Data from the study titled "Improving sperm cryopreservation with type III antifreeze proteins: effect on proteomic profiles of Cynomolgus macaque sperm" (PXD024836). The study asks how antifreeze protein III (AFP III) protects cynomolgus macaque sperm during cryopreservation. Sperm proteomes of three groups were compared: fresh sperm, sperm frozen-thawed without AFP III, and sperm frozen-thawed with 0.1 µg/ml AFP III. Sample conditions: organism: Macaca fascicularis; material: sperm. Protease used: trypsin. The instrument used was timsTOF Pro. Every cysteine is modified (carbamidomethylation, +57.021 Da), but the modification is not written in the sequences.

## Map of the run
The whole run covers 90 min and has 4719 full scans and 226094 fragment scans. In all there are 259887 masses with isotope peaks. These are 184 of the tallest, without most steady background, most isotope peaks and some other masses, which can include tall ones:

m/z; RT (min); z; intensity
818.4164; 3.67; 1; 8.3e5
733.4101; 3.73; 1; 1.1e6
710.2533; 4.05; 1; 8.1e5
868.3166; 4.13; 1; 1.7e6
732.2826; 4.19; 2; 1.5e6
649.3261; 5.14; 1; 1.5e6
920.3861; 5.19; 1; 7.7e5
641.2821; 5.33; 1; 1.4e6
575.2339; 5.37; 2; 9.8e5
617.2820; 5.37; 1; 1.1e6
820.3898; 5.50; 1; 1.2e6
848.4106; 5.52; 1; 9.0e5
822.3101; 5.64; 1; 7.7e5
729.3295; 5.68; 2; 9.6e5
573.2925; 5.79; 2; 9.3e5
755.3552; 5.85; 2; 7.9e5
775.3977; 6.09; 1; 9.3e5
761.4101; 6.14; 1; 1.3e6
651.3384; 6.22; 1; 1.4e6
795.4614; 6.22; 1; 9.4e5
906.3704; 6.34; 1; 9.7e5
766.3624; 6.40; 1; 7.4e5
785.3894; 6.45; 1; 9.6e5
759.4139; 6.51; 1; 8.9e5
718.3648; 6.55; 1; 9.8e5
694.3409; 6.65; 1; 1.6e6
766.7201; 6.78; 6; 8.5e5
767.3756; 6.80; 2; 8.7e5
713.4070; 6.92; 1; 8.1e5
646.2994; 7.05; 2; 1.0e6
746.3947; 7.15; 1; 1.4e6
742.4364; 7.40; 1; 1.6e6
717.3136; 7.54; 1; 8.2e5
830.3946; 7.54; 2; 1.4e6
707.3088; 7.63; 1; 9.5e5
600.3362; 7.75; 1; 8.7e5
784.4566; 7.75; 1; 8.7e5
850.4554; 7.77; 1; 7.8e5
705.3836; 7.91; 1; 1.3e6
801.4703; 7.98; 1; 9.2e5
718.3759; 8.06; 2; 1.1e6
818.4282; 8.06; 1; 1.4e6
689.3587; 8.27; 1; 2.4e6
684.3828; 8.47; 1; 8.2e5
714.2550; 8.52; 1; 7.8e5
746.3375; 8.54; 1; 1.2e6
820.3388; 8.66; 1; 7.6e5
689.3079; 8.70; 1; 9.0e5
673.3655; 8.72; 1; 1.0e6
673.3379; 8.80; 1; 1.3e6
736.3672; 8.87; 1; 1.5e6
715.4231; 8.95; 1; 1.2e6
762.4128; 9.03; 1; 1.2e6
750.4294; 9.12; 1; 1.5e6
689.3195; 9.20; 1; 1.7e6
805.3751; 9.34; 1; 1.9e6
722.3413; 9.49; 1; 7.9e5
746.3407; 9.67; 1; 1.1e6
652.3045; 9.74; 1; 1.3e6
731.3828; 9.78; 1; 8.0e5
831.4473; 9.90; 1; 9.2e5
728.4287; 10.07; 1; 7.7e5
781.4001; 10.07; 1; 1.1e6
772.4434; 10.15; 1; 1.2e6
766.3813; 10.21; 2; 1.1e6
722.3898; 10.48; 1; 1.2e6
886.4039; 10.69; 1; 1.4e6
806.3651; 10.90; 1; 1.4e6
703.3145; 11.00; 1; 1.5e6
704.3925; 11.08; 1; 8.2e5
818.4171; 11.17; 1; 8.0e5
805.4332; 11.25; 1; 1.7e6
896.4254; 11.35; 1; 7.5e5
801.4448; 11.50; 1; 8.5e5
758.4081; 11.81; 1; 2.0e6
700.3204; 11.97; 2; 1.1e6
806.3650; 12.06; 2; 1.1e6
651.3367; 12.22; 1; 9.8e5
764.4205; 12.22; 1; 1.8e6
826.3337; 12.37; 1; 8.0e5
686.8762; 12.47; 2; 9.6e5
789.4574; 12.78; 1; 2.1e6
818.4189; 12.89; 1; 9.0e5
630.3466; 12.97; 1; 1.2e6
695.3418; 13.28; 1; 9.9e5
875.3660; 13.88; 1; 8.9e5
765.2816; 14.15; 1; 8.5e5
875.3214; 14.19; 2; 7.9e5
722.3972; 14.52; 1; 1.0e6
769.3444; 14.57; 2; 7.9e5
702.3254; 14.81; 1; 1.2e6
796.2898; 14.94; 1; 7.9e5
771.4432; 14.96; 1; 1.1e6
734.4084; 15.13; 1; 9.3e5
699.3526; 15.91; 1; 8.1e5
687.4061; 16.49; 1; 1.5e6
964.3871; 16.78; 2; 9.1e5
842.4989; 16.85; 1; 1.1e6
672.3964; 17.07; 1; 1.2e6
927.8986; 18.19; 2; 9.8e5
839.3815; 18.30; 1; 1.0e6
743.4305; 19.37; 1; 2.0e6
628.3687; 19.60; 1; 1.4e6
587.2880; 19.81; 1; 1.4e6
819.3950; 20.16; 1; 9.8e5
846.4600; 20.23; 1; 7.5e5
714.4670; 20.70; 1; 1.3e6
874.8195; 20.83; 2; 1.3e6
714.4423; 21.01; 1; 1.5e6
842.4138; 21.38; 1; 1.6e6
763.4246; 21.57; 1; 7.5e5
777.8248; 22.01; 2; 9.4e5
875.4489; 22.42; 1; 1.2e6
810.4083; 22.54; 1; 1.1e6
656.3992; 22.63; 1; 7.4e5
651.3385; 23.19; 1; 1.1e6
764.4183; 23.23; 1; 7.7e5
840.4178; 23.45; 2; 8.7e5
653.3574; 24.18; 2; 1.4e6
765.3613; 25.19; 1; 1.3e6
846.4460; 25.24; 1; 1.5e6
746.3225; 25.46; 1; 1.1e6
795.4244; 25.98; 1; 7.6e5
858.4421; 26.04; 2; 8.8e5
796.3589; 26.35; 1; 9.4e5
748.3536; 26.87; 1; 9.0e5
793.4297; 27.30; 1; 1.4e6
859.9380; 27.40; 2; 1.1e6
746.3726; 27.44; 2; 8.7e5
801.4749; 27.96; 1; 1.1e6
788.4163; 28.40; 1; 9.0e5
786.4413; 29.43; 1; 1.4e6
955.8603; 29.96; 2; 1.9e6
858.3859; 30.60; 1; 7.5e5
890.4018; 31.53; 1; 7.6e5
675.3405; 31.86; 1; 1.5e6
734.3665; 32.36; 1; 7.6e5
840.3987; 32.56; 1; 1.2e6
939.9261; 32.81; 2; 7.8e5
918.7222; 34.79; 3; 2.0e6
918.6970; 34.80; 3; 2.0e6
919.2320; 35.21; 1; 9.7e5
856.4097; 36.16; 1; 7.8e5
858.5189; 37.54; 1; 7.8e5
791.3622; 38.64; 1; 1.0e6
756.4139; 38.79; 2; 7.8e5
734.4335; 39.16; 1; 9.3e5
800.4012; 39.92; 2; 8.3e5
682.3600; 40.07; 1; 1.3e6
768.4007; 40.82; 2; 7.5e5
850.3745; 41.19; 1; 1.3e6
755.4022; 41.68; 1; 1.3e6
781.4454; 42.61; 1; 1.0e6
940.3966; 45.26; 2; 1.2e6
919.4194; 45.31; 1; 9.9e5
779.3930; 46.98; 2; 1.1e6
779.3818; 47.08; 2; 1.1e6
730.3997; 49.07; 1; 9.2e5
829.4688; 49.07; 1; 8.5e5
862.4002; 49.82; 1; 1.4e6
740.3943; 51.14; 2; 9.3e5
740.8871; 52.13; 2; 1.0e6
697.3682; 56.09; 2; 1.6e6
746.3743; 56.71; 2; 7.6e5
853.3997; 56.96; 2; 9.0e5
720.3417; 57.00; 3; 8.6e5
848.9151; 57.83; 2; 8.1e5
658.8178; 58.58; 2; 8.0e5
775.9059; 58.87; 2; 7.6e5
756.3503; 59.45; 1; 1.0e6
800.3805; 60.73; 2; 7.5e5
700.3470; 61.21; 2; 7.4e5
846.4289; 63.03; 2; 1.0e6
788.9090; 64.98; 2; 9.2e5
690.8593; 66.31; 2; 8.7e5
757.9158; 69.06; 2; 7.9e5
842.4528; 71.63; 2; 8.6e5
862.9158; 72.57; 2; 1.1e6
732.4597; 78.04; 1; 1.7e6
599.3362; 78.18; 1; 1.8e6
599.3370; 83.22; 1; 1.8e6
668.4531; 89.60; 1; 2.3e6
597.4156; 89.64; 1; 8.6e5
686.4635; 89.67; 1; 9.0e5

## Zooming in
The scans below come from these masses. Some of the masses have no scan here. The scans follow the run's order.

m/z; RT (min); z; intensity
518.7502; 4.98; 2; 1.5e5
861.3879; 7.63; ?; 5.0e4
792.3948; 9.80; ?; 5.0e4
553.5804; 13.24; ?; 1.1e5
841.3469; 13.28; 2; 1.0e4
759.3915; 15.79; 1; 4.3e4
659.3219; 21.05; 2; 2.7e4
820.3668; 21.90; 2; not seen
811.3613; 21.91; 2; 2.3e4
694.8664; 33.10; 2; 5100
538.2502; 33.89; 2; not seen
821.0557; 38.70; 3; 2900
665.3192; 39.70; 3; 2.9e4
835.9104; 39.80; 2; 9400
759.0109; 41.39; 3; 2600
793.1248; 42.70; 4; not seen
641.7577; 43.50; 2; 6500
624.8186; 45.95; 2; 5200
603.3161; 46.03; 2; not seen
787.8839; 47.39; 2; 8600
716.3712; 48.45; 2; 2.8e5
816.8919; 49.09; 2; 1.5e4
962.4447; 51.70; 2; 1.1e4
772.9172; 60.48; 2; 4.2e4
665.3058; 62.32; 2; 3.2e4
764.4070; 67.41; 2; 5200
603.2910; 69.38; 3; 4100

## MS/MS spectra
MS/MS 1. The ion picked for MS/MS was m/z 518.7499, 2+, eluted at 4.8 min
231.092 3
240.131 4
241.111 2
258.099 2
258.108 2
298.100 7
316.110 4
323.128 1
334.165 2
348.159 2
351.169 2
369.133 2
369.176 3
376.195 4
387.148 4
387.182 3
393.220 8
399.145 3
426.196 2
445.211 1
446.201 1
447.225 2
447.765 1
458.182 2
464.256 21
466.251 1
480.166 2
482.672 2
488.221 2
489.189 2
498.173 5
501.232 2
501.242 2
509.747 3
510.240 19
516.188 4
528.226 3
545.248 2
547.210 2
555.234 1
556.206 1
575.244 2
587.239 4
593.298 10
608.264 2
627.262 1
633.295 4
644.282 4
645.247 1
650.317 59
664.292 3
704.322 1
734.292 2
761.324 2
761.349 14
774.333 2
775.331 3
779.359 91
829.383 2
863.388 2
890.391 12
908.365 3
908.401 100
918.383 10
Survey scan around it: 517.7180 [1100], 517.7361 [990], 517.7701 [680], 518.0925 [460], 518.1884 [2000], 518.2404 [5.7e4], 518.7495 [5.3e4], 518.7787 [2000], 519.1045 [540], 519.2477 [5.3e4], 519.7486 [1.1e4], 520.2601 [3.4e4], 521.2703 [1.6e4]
Proposed peptides:
1. KEEGEAFAR 99%
Assigned peaks: 240.131 [b2-H2O]; 258.108 [int GEA]; 298.100 [int EEG-H2O]; 316.110 [int EEG]; 369.176 [b3-H2O]; 376.195 [y3-NH3]; 387.148 [int EGEA]; 387.182 [b3]; 393.220 [y3]; 426.196 [b4-H2O]; 447.225 [y4-NH3]; 464.256 [y4]; 509.747 [precursor-H2O(2+)]; 510.240 [precursor-NH3(2+)]; 555.234 [b5-H2O]; 593.298 [y5]; 633.295 [y6-NH3]; 644.282 [b6]; 650.317 [y6]; 761.349 [y7-H2O]; 779.359 [y7]; 890.391 [y8-H2O]; 908.401 [y8]

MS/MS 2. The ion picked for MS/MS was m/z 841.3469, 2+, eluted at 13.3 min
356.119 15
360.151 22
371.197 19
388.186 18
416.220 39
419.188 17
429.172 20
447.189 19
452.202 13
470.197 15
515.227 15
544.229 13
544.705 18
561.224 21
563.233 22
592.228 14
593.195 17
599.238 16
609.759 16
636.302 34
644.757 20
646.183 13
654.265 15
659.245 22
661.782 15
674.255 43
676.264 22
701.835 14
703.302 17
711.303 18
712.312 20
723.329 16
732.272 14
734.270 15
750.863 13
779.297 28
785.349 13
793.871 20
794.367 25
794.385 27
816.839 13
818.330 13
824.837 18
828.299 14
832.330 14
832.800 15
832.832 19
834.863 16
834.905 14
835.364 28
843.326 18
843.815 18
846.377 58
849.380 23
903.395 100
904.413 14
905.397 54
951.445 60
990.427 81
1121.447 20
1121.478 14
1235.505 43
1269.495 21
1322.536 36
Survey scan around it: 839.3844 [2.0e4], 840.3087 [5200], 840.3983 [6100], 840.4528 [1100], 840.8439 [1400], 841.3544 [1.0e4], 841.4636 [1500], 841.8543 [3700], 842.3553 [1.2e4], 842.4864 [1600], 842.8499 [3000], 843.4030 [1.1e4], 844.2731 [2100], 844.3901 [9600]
Proposed peptides:
1. EMVSNMSGPSGEEEAK 90%
Assigned peaks: 360.151 [b3]; 419.188 [a4]; 429.172 [b4-H2O]; 447.189 [b4]; 452.202 [y9(2+)]; 561.224 [b5]; 661.782 [y13(2+)]; 674.255 [b6-H2O]; 711.303 [y14(2+)]; 779.297 [b7]; 832.330 [precursor-H2O(2+)]; 832.832 [precursor-NH3(2+)]; 846.377 [y8]; 903.395 [y9]; 990.427 [y10]; 1121.478 [y11]; 1235.505 [y12]; 1322.536 [y13]

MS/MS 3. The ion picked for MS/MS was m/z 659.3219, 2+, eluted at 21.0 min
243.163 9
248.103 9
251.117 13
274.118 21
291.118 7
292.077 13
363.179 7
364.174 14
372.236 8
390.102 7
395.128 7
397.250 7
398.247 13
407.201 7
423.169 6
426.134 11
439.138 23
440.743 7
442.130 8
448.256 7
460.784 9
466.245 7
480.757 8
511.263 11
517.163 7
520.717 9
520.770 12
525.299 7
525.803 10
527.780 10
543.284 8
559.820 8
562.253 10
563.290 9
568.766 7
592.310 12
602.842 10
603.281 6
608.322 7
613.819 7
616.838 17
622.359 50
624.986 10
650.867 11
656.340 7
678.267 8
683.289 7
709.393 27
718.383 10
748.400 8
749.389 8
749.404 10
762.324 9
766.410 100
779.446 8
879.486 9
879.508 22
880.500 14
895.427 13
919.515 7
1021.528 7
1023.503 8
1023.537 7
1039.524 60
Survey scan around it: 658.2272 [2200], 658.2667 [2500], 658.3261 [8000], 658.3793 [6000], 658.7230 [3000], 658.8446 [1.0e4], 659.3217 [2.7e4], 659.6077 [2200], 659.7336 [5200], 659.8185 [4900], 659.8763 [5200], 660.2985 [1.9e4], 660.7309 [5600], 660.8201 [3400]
Proposed peptides:
1. FMCLGSPQHLK 99%
Assigned peaks: 243.163 [y2-NH3]; 251.117 [a2]; 274.118 [int CL]; 292.077 [int MC]; 397.250 [y3]; 439.138 [b3]; 511.263 [y9-H2O(2+)]; 520.717 [b9-H2O(2+)]; 525.299 [y4]; 622.359 [y5]; 678.267 [b6-H2O]; 709.393 [y6]; 748.400 [y7-H2O]; 749.389 [y7-NH3]; 766.410 [y7]; 879.508 [y8]; 1021.528 [y9-H2O]; 1039.524 [y9]

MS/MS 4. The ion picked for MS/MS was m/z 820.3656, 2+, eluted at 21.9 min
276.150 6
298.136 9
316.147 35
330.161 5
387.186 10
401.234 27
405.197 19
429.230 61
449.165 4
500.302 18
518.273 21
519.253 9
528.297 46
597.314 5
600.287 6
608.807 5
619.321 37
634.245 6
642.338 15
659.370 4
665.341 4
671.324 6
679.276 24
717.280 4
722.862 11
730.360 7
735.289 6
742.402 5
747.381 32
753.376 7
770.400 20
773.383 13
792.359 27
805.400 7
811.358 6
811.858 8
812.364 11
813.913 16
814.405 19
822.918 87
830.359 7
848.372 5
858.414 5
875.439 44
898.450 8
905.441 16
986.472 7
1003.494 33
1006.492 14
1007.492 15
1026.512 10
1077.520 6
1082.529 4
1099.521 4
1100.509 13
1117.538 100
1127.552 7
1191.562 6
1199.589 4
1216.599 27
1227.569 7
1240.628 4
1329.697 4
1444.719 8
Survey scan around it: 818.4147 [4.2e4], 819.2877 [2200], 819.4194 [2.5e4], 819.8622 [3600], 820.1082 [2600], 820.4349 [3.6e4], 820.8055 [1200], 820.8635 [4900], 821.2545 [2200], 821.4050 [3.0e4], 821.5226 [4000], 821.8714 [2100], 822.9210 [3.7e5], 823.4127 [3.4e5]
Proposed peptides:
1. MSTENATILCNTER 90%
Assigned peaks: 449.165 [b4]; 519.253 [y4]; 634.245 [b6]; 679.276 [y5]; 717.280 [b7-H2O]; 735.289 [b7]; 792.359 [y6]; 811.358 [precursor-H2O(2+)]; 811.858 [precursor-NH3(2+)]; 812.364 [precursor-NH3(2+) M+1]; 830.359 [b8-H2O]; 848.372 [b8]; 905.441 [y7]; 1006.492 [y8]; 1007.492 [y8 M+1]; 1077.520 [y9]; 1191.562 [y10]

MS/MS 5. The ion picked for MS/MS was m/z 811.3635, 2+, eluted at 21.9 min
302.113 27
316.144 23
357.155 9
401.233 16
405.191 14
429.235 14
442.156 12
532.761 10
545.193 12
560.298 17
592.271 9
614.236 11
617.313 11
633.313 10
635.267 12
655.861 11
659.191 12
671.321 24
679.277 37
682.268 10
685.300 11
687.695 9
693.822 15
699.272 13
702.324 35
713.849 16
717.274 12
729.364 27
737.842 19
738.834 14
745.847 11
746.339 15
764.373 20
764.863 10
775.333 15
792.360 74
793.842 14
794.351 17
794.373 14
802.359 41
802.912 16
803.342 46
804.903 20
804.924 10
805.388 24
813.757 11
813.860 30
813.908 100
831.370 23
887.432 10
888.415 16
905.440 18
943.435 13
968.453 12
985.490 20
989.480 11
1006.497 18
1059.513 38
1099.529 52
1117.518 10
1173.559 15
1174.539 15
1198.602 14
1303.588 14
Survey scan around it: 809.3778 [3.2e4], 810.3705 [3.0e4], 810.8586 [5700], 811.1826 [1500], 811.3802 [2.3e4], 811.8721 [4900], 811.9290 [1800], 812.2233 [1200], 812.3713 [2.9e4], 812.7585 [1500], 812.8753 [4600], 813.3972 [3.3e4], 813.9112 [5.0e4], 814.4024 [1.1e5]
Compared with scan 4, this peptide measures about 18.00 Da lighter. Recurring here: that scan's y5, y6 and y7. Shifted by that mass: scan 4's b7 to 717.274, y9 to 1059.513, y10 to 1173.559.
Proposed peptides:
1. MSTENAT[Dehydrated]ILCNTER 60%
2. MST[Dehydrated]ENATILCNTER 5%
The site of the modification is ambiguous.
Assigned peaks for the leading candidate: 302.113 [b3-H2O]; 545.193 [b5-H2O]; 679.277 [y5]; 693.822 [y12-NH3(2+)]; 699.272 [b7-H2O]; 702.324 [y12(2+)]; 717.274 [b7]; 745.847 [y13(2+)]; 775.333 [y6-NH3]; 792.360 [y6]; 802.359 [precursor-H2O(2+)]; 887.432 [y7-H2O]; 888.415 [y7-NH3]; 905.440 [y7]; 943.435 [b9]; 1059.513 [y9]; 1173.559 [y10]

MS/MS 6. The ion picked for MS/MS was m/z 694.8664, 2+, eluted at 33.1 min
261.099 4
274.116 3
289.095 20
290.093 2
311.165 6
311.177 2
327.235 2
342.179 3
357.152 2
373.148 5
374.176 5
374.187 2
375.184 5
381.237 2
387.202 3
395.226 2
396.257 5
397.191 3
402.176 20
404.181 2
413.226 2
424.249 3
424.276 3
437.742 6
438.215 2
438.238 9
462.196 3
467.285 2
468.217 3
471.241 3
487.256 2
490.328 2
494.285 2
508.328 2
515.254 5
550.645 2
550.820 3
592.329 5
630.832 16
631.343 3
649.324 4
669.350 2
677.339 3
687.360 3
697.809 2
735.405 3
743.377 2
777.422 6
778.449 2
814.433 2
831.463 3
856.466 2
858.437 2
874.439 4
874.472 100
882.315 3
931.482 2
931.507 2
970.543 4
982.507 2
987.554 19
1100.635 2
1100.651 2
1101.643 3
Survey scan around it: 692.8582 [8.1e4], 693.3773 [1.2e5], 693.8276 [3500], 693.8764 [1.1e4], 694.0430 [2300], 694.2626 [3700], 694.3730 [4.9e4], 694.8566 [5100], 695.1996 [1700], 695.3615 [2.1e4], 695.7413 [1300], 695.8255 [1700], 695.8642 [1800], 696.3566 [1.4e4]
Proposed peptides:
1. GACLLPKIETMR 99%
Assigned peaks: 261.099 [a3]; 289.095 [b3]; 387.202 [int CLL]; 402.176 [b4]; 437.742 [y7(2+)]; 494.285 [y8(2+)]; 515.254 [b5]; 550.820 [y9(2+)]; 630.832 [y10(2+)]; 649.324 [y5]; 777.422 [y6]; 856.466 [y7-H2O]; 874.472 [y7]; 970.543 [y8-NH3]; 987.554 [y8]; 1100.651 [y9]

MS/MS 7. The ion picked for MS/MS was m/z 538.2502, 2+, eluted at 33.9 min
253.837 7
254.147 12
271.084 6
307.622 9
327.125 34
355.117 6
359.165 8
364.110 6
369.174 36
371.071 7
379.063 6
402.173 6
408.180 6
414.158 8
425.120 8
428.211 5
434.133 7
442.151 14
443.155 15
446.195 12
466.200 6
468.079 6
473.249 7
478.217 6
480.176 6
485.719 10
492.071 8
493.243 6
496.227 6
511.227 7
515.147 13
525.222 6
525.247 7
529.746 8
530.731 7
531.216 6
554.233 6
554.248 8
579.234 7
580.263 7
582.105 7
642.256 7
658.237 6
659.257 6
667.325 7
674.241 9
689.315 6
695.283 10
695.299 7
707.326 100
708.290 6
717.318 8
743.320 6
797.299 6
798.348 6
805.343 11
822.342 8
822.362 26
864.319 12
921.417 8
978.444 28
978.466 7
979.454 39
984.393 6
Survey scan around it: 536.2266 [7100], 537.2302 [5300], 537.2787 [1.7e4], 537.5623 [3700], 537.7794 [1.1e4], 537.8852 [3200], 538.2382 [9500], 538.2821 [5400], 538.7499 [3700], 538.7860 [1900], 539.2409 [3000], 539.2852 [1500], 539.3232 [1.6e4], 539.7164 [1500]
Proposed peptides:
1. PGVDPNDFSK 99%
Assigned peaks: 254.147 [b3]; 327.125 [int DPN]; 369.174 [b4]; 442.151 [int DPND]; 478.217 [y4-H2O]; 496.227 [y4]; 529.746 [precursor-NH3(2+)]; 580.263 [b6]; 689.315 [y6-H2O]; 695.299 [b7]; 707.326 [y6]; 805.343 [y7-NH3]; 822.362 [y7]; 921.417 [y8]; 978.444 [y9]

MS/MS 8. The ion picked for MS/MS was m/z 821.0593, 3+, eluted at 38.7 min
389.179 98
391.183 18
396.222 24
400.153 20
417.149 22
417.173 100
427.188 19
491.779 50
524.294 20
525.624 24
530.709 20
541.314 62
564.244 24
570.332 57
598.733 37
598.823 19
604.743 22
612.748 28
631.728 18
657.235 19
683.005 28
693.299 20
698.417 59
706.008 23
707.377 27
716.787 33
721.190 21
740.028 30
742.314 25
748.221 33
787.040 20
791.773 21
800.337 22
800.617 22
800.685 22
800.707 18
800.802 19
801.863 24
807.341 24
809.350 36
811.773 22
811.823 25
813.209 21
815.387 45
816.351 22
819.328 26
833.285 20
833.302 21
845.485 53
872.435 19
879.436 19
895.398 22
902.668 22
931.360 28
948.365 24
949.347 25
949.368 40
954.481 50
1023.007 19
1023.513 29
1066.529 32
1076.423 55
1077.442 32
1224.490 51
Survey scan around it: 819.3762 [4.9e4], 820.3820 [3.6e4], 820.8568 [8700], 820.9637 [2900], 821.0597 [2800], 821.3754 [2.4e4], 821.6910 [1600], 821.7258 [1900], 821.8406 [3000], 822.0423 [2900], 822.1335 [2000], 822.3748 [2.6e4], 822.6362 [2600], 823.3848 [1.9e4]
Proposed peptides:
1. NESSHYDLAFTDVHFKPGQIR 90%
Assigned peaks: 396.222 [int PGQI]; 400.153 [b4-H2O]; 417.149 [b7(2+)]; 491.779 [y8(2+)]; 541.314 [y9(2+)]; 570.332 [y5]; 598.823 [y10(2+)]; 698.417 [y6]; 740.028 [y19(3+)]; 800.337 [b14-NH3(2+)]; 815.387 [precursor-NH3(3+)]; 833.302 [b7]; 845.485 [y7]

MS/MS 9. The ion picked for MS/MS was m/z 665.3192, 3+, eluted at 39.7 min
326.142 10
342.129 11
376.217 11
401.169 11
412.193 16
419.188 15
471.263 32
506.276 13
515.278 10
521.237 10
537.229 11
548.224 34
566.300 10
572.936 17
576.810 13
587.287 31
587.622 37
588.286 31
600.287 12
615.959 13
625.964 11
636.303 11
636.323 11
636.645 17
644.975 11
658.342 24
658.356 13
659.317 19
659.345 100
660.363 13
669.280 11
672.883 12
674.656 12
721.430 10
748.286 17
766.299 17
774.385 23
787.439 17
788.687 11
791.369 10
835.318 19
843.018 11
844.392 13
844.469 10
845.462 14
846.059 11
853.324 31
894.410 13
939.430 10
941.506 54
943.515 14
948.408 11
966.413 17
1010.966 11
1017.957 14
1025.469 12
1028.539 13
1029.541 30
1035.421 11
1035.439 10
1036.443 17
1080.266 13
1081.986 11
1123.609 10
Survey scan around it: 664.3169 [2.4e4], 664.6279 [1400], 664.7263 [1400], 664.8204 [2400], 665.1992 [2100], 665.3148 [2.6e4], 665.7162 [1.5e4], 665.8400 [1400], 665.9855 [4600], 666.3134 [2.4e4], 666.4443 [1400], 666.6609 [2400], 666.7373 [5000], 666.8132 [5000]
Proposed peptides:
1. SFT[Dehydrated]ETMSSLSPGKPWQTK 35%
2. S[Dehydrated]FTETMSSLSPGKPWQTK 25%
3. SFTE[Dehydrated]TMSSLSPGKPWQTK 20%
The site of the modification is ambiguous.
Assigned peaks for the leading candidate: 376.217 [y3]; 412.193 [int PWQ]; 419.188 [int MSSL]; 471.263 [y8(2+)]; 506.276 [y9-NH3(2+)]; 548.224 [b5]; 566.300 [int PGKPW]; 587.287 [y16(3+)]; 587.622 [y16(3+) M+1]; 658.356 [y12(2+)]; 659.317 [precursor-H2O(3+)]; 659.345 [y5]; 748.286 [b7-H2O]; 766.299 [b7]; 774.385 [y14(2+)]; 787.439 [y6]; 835.318 [b8-H2O]; 844.469 [y7]; 853.324 [b8]; 941.506 [y8]; 948.408 [b9-H2O]; 966.413 [b9]; 1028.539 [y9]; 1035.439 [b10-H2O]; 1123.609 [y10-H2O]

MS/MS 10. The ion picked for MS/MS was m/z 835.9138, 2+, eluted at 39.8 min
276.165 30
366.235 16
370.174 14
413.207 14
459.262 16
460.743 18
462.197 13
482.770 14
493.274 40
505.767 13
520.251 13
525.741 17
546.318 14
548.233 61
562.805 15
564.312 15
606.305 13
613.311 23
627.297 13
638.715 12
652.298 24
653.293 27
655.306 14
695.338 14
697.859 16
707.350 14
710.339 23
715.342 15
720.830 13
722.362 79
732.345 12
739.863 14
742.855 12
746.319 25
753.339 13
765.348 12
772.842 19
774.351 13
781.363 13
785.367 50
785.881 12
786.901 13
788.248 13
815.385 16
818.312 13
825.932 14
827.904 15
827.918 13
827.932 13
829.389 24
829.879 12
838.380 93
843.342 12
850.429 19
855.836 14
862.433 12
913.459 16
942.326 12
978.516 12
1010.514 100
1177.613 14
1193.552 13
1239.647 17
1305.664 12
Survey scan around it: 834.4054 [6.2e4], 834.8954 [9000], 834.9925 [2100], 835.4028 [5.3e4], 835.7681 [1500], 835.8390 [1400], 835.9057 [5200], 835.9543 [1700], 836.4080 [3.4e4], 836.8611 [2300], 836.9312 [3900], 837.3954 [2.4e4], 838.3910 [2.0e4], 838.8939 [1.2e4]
Proposed peptides:
1. STMLDLPKPPAEDTR 60%
Assigned peaks: 276.165 [y2]; 505.767 [y9(2+)]; 548.233 [b5]; 739.863 [b14-H2O(2+)]; 785.367 [y7]; 913.459 [y8]; 1010.514 [y9]

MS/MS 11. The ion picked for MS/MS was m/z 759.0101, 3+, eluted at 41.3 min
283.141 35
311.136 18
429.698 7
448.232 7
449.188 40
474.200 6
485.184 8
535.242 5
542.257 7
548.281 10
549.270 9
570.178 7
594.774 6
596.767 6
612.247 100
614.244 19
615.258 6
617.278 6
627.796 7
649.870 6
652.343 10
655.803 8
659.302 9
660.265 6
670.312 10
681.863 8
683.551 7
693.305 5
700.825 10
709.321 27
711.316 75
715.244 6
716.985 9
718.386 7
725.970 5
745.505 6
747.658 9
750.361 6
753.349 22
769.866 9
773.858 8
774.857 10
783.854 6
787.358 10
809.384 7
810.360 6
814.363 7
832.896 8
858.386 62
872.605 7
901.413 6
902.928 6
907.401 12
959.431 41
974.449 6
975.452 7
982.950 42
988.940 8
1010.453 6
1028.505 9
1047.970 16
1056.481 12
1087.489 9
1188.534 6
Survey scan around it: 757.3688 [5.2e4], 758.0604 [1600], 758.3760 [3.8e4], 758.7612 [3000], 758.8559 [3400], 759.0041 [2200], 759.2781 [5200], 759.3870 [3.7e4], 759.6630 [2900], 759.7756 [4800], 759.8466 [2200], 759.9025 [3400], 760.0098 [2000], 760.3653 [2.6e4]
Proposed peptides:
1. YFYNAKAGLCQTFVYGGCR 99%
Assigned peaks: 283.141 [a2]; 311.136 [b2]; 429.698 [y7(2+)]; 449.188 [y4]; 474.200 [b3]; 535.242 [y9-H2O(2+)]; 594.774 [b10(2+)]; 612.247 [y5]; 615.258 [y10-H2O(2+)]; 709.321 [b12(2+)]; 711.316 [y6]; 773.858 [b13-H2O(2+)]; 858.386 [y7]; 901.413 [y16(2+)]; 959.431 [y8]; 982.950 [y17(2+)]; 1028.505 [b9]; 1047.970 [y18-NH3(2+)]; 1056.481 [y18(2+)]; 1087.489 [y9]; 1188.534 [b10]

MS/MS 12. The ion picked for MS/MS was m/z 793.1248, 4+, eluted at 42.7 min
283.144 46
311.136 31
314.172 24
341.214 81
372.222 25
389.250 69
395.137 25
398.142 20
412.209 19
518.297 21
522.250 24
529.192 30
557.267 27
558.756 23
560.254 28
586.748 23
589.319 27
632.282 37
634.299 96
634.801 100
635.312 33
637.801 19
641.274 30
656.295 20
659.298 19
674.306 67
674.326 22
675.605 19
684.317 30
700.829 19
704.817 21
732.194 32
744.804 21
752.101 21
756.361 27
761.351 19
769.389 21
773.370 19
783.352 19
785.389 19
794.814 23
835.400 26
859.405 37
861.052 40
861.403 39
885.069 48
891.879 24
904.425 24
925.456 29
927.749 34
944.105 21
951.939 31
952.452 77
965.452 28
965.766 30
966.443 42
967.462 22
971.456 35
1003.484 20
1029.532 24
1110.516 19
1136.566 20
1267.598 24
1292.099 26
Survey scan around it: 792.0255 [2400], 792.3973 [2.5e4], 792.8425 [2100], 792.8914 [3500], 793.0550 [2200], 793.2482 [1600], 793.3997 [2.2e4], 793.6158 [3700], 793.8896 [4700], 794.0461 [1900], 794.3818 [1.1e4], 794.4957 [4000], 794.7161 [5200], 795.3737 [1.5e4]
Proposed peptides:
1. FKLEAPDADELPKGEFDPGQDTYQHPPK 90%
Assigned peaks: 341.214 [y3]; 372.222 [b3-NH3]; 389.250 [b3]; 518.297 [b4]; 557.267 [y9(2+)]; 558.756 [b10(2+)]; 589.319 [b5]; 634.299 [y11(2+)]; 634.801 [y11(2+) M+1]; 641.274 [int PDADEL]; 674.306 [int PKGEFD]; 756.361 [y27(4+)]; 769.389 [y6]; 861.052 [y23(3+)]; 927.749 [y25(3+)]; 951.939 [b17(2+)]; 965.452 [y26(3+)]; 967.462 [y8-H2O]; 1267.598 [y11]

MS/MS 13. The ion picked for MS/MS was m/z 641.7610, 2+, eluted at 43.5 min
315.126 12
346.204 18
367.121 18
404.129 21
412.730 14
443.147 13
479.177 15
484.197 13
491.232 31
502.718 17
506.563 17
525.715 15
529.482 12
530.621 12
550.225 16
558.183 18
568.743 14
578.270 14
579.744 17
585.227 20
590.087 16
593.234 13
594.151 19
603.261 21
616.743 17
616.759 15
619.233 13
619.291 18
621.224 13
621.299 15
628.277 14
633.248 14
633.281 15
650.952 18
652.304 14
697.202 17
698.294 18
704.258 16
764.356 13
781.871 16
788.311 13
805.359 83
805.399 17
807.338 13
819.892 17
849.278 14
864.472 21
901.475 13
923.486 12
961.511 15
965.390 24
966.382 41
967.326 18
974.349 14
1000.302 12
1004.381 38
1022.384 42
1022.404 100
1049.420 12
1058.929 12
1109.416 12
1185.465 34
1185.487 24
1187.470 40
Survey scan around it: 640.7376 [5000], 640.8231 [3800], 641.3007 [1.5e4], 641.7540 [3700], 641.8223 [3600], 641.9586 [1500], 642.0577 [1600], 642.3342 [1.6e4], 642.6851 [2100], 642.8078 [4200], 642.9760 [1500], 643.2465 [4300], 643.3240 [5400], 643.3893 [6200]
Proposed peptides:
1. PYGCGEQNMAR 99%
Assigned peaks: 315.126 [int GEQ]; 491.232 [y4]; 593.234 [y10(2+)]; 619.291 [y5]; 633.248 [precursor-NH3(2+)]; 805.359 [y7]; 965.390 [y8]; 1004.381 [y9-H2O]; 1022.404 [y9]; 1185.487 [y10]

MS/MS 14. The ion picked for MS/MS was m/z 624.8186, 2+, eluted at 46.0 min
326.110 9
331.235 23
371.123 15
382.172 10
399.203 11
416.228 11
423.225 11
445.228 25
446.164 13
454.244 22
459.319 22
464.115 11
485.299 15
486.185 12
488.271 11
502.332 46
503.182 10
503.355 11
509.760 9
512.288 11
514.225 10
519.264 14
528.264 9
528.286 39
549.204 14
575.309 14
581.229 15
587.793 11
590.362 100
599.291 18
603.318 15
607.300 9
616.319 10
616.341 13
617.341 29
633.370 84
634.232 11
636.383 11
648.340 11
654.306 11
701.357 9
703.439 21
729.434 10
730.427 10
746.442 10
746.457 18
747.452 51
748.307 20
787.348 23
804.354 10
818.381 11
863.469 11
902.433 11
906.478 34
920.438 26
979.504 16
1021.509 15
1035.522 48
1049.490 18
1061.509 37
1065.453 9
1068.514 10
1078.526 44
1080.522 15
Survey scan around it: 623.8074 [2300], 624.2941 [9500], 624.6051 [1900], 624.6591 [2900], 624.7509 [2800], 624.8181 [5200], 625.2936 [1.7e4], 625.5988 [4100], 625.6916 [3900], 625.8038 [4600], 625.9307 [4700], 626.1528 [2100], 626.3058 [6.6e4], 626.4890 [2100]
Proposed peptides:
1. GLGDCIMK[Carbamyl]IAK 90%
Assigned peaks: 331.235 [y3]; 416.228 [int IMK[Carbamyl]]; 445.228 [y7-NH3(2+)]; 446.164 [int LGDC]; 485.299 [y4-NH3]; 502.332 [y4]; 503.182 [b5]; 587.793 [y10-NH3(2+)]; 616.319 [precursor-NH3(2+)]; 616.341 [y5-NH3]; 633.370 [y5]; 729.434 [y6-NH3]; 746.457 [y6]; 906.478 [y7]; 1021.509 [y8]; 1061.509 [y9-NH3]; 1078.526 [y9]

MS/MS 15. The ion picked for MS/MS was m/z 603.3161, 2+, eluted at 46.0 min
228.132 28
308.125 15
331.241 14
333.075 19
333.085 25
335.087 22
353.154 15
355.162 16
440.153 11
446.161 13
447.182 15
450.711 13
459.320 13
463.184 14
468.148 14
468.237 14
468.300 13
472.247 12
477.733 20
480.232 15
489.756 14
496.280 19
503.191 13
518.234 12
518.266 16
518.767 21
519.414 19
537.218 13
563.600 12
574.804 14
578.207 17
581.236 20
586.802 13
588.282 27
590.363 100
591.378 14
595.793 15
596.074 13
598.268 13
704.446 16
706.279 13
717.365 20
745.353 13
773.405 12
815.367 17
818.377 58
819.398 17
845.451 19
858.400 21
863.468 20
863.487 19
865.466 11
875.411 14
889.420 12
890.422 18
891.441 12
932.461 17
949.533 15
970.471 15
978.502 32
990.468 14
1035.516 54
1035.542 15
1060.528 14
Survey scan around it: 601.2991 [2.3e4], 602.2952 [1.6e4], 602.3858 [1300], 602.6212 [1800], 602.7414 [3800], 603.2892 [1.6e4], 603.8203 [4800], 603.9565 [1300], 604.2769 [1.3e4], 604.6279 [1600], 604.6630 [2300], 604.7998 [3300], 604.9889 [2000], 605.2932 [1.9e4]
Relative to scan 14, the neutral mass is about 43.00 Da lighter. The peaks in common include scan 14's b5. Moved by the same mass: that scan's y4 to 459.320, y5 to 590.363, y7 to 863.487, y8 to 978.502, y9 to 1035.542.
Proposed peptides:
1. GLGDCIMKIAK 99%
Assigned peaks: 228.132 [b3]; 333.085 [int GDC]; 459.320 [y4]; 489.756 [y8(2+)]; 503.191 [b5]; 518.266 [y9(2+)]; 518.767 [y9(2+) M+1]; 574.804 [y10(2+)]; 590.363 [y5]; 598.268 [b6-H2O]; 858.400 [b8-NH3]; 863.487 [y7]; 875.411 [b8]; 970.471 [b9-H2O]; 978.502 [y8]; 1035.542 [y9]

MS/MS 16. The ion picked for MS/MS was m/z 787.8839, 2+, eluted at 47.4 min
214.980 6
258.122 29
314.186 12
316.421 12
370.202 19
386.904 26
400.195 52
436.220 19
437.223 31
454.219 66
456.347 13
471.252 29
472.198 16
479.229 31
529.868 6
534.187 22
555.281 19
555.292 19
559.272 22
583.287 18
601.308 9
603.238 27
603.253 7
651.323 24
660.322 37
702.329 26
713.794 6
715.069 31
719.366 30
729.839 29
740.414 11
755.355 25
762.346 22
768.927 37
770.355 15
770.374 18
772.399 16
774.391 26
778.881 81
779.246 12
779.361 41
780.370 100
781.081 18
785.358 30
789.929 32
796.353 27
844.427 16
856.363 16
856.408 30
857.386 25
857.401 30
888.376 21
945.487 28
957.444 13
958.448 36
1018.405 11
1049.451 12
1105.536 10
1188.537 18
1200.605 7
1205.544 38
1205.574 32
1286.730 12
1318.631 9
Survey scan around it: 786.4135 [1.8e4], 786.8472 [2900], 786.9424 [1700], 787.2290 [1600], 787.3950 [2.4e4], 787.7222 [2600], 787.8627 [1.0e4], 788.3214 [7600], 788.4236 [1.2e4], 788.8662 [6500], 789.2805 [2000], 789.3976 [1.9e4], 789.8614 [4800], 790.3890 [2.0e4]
Proposed peptides:
1. QQLTFTAALEHCR 60%
Assigned peaks: 370.202 [b3]; 454.219 [b4-NH3]; 471.252 [b4]; 472.198 [y3]; 479.229 [y8(2+)]; 601.308 [b5-NH3]; 651.323 [y11-NH3(2+)]; 702.329 [b6-NH3]; 719.366 [b6]; 772.399 [b7-H2O]; 778.881 [precursor-H2O(2+)]; 779.361 [precursor-NH3(2+)]; 785.358 [y6]; 844.427 [b8-NH3]; 856.408 [y7]; 957.444 [y8]; 1188.537 [y10-NH3]; 1205.574 [y10]; 1318.631 [y11]

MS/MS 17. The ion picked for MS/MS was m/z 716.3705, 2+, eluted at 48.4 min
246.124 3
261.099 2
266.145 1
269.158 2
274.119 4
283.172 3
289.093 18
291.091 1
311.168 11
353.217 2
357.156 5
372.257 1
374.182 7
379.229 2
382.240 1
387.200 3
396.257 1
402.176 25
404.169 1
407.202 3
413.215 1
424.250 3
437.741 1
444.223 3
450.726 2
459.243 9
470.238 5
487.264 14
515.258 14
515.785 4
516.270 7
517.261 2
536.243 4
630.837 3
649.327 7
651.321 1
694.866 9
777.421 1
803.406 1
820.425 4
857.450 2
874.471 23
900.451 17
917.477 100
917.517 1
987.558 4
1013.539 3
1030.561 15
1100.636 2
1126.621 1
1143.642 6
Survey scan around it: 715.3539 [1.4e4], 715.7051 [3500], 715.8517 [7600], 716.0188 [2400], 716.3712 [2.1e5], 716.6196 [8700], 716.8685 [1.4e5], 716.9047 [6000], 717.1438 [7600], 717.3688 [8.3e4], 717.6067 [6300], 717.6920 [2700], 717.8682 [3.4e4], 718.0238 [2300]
Against scan 6, this peptide measures about 43.01 Da heavier. Recurring here: that scan's b3, b4, b5 and y5. Moved by the same mass, divided by the ion's charge: that scan's y6 to 820.425, y7 to 917.477, y7(2+) to 459.243, y8 to 1030.561, y8(2+) to 515.785.
Proposed peptides:
1. GACLLPK[Carbamyl]IETMR 90%
Assigned peaks: 246.124 [int CL-CO]; 261.099 [a3]; 269.158 [int PK[Carbamyl]]; 274.119 [int CL]; 289.093 [b3]; 374.182 [a4]; 382.240 [int LPK[Carbamyl]]; 387.200 [int CLL]; 402.176 [b4]; 407.202 [y3]; 450.726 [y7-NH3(2+)]; 459.243 [y7(2+)]; 487.264 [a5]; 515.258 [b5]; 515.785 [y8(2+)]; 536.243 [y4]; 649.327 [y5]; 803.406 [y6-NH3]; 820.425 [y6]; 900.451 [y7-NH3]; 917.477 [y7]; 1013.539 [y8-NH3]; 1030.561 [y8]; 1126.621 [y9-NH3]; 1143.642 [y9]

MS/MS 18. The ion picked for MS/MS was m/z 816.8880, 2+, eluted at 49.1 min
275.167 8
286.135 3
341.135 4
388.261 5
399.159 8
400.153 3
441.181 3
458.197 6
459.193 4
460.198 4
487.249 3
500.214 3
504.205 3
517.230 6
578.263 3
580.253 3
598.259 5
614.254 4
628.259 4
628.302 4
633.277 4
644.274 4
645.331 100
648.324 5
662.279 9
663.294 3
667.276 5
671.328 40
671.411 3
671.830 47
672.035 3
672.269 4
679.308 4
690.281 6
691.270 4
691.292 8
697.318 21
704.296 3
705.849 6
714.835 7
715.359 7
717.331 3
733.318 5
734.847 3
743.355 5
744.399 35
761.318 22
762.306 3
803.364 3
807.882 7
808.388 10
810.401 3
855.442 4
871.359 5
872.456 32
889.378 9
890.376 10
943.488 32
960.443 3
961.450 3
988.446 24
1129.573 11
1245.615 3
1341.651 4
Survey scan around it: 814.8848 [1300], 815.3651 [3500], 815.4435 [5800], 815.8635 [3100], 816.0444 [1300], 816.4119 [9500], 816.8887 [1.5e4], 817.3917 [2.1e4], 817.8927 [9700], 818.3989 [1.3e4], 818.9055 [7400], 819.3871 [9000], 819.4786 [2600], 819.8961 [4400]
Proposed peptides:
1. FGSPDWAQVPCLQK 99%
Assigned peaks: 275.167 [y2]; 504.205 [b5]; 598.259 [int PDWAQ]; 628.302 [y5-NH3]; 645.331 [y5]; 671.328 [y11(2+)]; 671.830 [y11(2+) M+1]; 672.269 [b6-H2O]; 690.281 [b6]; 697.318 [int PDWAQV]; 714.835 [y12(2+)]; 734.847 [y13-NH3(2+)]; 743.355 [y13(2+)]; 744.399 [y6]; 761.318 [b7]; 807.882 [precursor-H2O(2+)]; 808.388 [precursor-H2O(2+) M+1]; 871.359 [b8-H2O]; 872.456 [y7]; 889.378 [b8]; 890.376 [b8 M+1]; 943.488 [y8]; 960.443 [a9]; 961.450 [a9 M+1]; 988.446 [b9]; 1129.573 [y9]; 1341.651 [y11]

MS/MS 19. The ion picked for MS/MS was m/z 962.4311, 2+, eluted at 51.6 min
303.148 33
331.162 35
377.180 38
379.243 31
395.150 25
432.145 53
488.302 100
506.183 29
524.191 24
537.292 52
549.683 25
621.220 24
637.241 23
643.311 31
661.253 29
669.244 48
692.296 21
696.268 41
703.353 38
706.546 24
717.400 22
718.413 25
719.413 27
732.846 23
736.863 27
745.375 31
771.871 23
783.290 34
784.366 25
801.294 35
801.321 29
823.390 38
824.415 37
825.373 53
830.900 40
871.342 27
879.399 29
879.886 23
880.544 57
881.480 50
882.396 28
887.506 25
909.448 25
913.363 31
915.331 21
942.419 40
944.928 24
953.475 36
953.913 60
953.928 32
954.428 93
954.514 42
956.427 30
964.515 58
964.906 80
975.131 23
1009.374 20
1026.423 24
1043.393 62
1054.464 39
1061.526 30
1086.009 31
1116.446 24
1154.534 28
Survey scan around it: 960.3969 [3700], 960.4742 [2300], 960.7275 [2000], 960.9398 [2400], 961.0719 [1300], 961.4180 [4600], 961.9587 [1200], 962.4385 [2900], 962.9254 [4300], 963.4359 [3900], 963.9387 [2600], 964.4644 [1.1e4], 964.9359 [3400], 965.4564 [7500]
Proposed peptides:
1. YN[Deamidated]SGTYNNQYMVLDLK 80%
Assigned peaks: 488.302 [y4]; 506.183 [b5-H2O]; 524.191 [b5]; 669.244 [b6-H2O]; 718.413 [y6]; 783.290 [b7-H2O]; 801.294 [b7]; 823.390 [y14(2+)]; 881.480 [y7]; 915.331 [b8]; 953.928 [precursor-NH3(2+)]; 1043.393 [b9]

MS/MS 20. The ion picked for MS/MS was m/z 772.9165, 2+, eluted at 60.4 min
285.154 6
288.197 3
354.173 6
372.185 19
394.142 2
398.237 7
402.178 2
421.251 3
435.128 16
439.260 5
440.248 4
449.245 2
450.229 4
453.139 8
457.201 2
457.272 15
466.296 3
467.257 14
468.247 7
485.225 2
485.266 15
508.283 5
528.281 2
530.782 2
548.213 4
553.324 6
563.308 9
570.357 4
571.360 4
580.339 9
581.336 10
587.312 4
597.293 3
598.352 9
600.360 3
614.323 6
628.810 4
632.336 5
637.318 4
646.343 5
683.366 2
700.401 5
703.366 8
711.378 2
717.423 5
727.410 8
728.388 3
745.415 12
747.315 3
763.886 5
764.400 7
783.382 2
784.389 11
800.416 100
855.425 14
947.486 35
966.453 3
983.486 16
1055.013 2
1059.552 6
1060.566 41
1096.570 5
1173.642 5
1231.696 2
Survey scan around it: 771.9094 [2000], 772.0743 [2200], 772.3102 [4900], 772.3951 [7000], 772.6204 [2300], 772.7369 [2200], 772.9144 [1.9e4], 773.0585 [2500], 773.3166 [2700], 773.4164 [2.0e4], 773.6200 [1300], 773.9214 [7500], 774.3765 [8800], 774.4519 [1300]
Proposed peptides:
1. SINGILFPGGSVDLR 90%
Assigned peaks: 285.154 [int ING]; 288.197 [y2]; 354.173 [b4-H2O]; 372.185 [b4]; 398.237 [int INGI]; 457.272 [a5]; 467.257 [b5-H2O]; 485.266 [b5]; 530.782 [y10(2+)]; 570.357 [a6]; 580.339 [b6-H2O]; 598.352 [b6]; 646.343 [y6]; 703.366 [y7]; 717.423 [a7]; 727.410 [b7-H2O]; 728.388 [b7-NH3]; 745.415 [b7]; 764.400 [precursor-NH3(2+)]; 783.382 [y8-NH3]; 800.416 [y8]; 947.486 [y9]; 1060.566 [y10]; 1173.642 [y11]

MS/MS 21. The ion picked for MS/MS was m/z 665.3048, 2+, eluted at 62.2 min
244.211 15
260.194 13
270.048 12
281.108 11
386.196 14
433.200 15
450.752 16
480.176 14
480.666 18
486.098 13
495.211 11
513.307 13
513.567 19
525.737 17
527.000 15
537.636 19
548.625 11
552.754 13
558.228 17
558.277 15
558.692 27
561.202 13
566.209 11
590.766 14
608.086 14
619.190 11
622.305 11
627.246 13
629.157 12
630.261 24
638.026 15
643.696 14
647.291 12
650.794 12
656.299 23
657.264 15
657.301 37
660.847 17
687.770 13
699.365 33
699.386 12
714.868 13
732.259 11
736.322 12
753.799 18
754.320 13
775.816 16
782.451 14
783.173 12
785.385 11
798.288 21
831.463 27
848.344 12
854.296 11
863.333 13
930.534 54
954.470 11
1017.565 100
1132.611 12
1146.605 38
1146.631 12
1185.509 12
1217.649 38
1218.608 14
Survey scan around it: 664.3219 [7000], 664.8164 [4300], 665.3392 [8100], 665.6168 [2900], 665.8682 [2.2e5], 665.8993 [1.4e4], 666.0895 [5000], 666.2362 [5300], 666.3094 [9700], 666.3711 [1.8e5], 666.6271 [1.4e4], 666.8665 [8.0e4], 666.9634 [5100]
Proposed peptides: no peptide assigned

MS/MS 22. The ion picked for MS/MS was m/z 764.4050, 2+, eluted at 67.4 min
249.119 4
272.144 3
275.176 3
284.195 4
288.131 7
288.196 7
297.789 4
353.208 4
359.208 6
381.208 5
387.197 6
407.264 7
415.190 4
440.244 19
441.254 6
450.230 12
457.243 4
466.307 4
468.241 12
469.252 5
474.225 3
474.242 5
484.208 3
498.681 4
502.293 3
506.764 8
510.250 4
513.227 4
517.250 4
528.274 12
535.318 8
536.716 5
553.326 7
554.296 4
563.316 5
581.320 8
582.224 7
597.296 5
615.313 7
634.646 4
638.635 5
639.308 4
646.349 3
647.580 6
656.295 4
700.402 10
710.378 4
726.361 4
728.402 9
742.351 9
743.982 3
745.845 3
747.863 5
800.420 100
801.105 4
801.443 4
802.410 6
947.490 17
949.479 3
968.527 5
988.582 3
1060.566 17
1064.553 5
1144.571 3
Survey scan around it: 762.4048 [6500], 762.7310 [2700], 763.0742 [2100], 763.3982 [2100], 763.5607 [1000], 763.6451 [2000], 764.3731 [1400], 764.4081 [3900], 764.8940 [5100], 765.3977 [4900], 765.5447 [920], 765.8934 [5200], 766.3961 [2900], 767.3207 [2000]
Proposed peptides:
1. SIN[Ammonia-loss]GILFPGGSVDLR 35%
Assigned peaks: 284.195 [int GIL]; 288.196 [y2]; 381.208 [int IN[Ammonia-loss]GI]; 440.244 [a5]; 450.230 [b5-H2O]; 468.241 [b5]; 474.242 [y9(2+)]; 502.293 [y4]; 513.227 [int PGGSVD]; 553.326 [a6]; 563.316 [b6-H2O]; 581.320 [b6]; 646.349 [y6]; 710.378 [b7-H2O]; 728.402 [b7]; 800.420 [y8]; 947.490 [y9]; 1060.566 [y10]

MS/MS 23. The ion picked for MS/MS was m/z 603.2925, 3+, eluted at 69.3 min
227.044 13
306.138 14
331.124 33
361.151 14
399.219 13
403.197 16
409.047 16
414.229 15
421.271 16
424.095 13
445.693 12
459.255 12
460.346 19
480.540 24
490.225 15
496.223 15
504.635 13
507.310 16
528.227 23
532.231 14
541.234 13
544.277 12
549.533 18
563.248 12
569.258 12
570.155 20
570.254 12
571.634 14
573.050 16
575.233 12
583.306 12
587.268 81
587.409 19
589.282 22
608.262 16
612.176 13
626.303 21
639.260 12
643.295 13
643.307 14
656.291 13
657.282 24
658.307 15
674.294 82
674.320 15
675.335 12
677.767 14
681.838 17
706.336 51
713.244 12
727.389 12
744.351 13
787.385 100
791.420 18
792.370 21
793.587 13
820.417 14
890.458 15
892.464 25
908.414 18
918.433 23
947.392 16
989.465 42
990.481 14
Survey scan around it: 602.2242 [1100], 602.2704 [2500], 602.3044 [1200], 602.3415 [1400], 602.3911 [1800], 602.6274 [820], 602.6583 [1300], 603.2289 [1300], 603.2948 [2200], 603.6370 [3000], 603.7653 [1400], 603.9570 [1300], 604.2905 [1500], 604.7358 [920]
Proposed peptides:
1. VYTNDILAMLSPEGER 90%
Assigned peaks: 331.124 [int TND]; 403.197 [int AMLS]; 490.225 [y4]; 569.258 [y5-H2O]; 570.254 [y5-NH3]; 575.233 [b5-H2O]; 587.268 [y5]; 656.291 [y6-H2O]; 657.282 [y6-NH3]; 674.320 [y6]; 706.336 [b6]; 787.385 [y7]; 890.458 [b8]; 918.433 [y8]; 989.465 [y9]

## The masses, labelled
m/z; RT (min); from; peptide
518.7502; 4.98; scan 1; KEEGEAFAR
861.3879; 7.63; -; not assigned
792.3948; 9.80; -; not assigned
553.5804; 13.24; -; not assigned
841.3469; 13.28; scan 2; EMVSNMSGPSGEEEAK
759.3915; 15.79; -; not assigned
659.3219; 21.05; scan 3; FMCLGSPQHLK
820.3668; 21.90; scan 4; MSTENATILCNTER
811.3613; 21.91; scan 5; MSTENAT[Dehydrated]ILCNTER (uncertain)
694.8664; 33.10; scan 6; GACLLPKIETMR
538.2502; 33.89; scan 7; PGVDPNDFSK
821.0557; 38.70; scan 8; NESSHYDLAFTDVHFKPGQIR
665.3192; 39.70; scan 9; SFT[Dehydrated]ETMSSLSPGKPWQTK (site uncertain)
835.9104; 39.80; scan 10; STMLDLPKPPAEDTR (uncertain)
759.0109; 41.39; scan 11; YFYNAKAGLCQTFVYGGCR
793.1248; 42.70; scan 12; FKLEAPDADELPKGEFDPGQDTYQHPPK
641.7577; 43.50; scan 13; PYGCGEQNMAR
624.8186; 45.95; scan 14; GLGDCIMK[Carbamyl]IAK
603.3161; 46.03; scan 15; GLGDCIMKIAK
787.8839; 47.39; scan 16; QQLTFTAALEHCR (uncertain)
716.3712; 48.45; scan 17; GACLLPK[Carbamyl]IETMR
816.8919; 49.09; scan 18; FGSPDWAQVPCLQK
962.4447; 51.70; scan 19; YN[Deamidated]SGTYNNQYMVLDLK (uncertain)
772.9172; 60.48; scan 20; SINGILFPGGSVDLR
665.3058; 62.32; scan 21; not assigned
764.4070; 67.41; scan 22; SIN[Ammonia-loss]GILFPGGSVDLR (only a guess)
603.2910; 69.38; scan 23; VYTNDILAMLSPEGER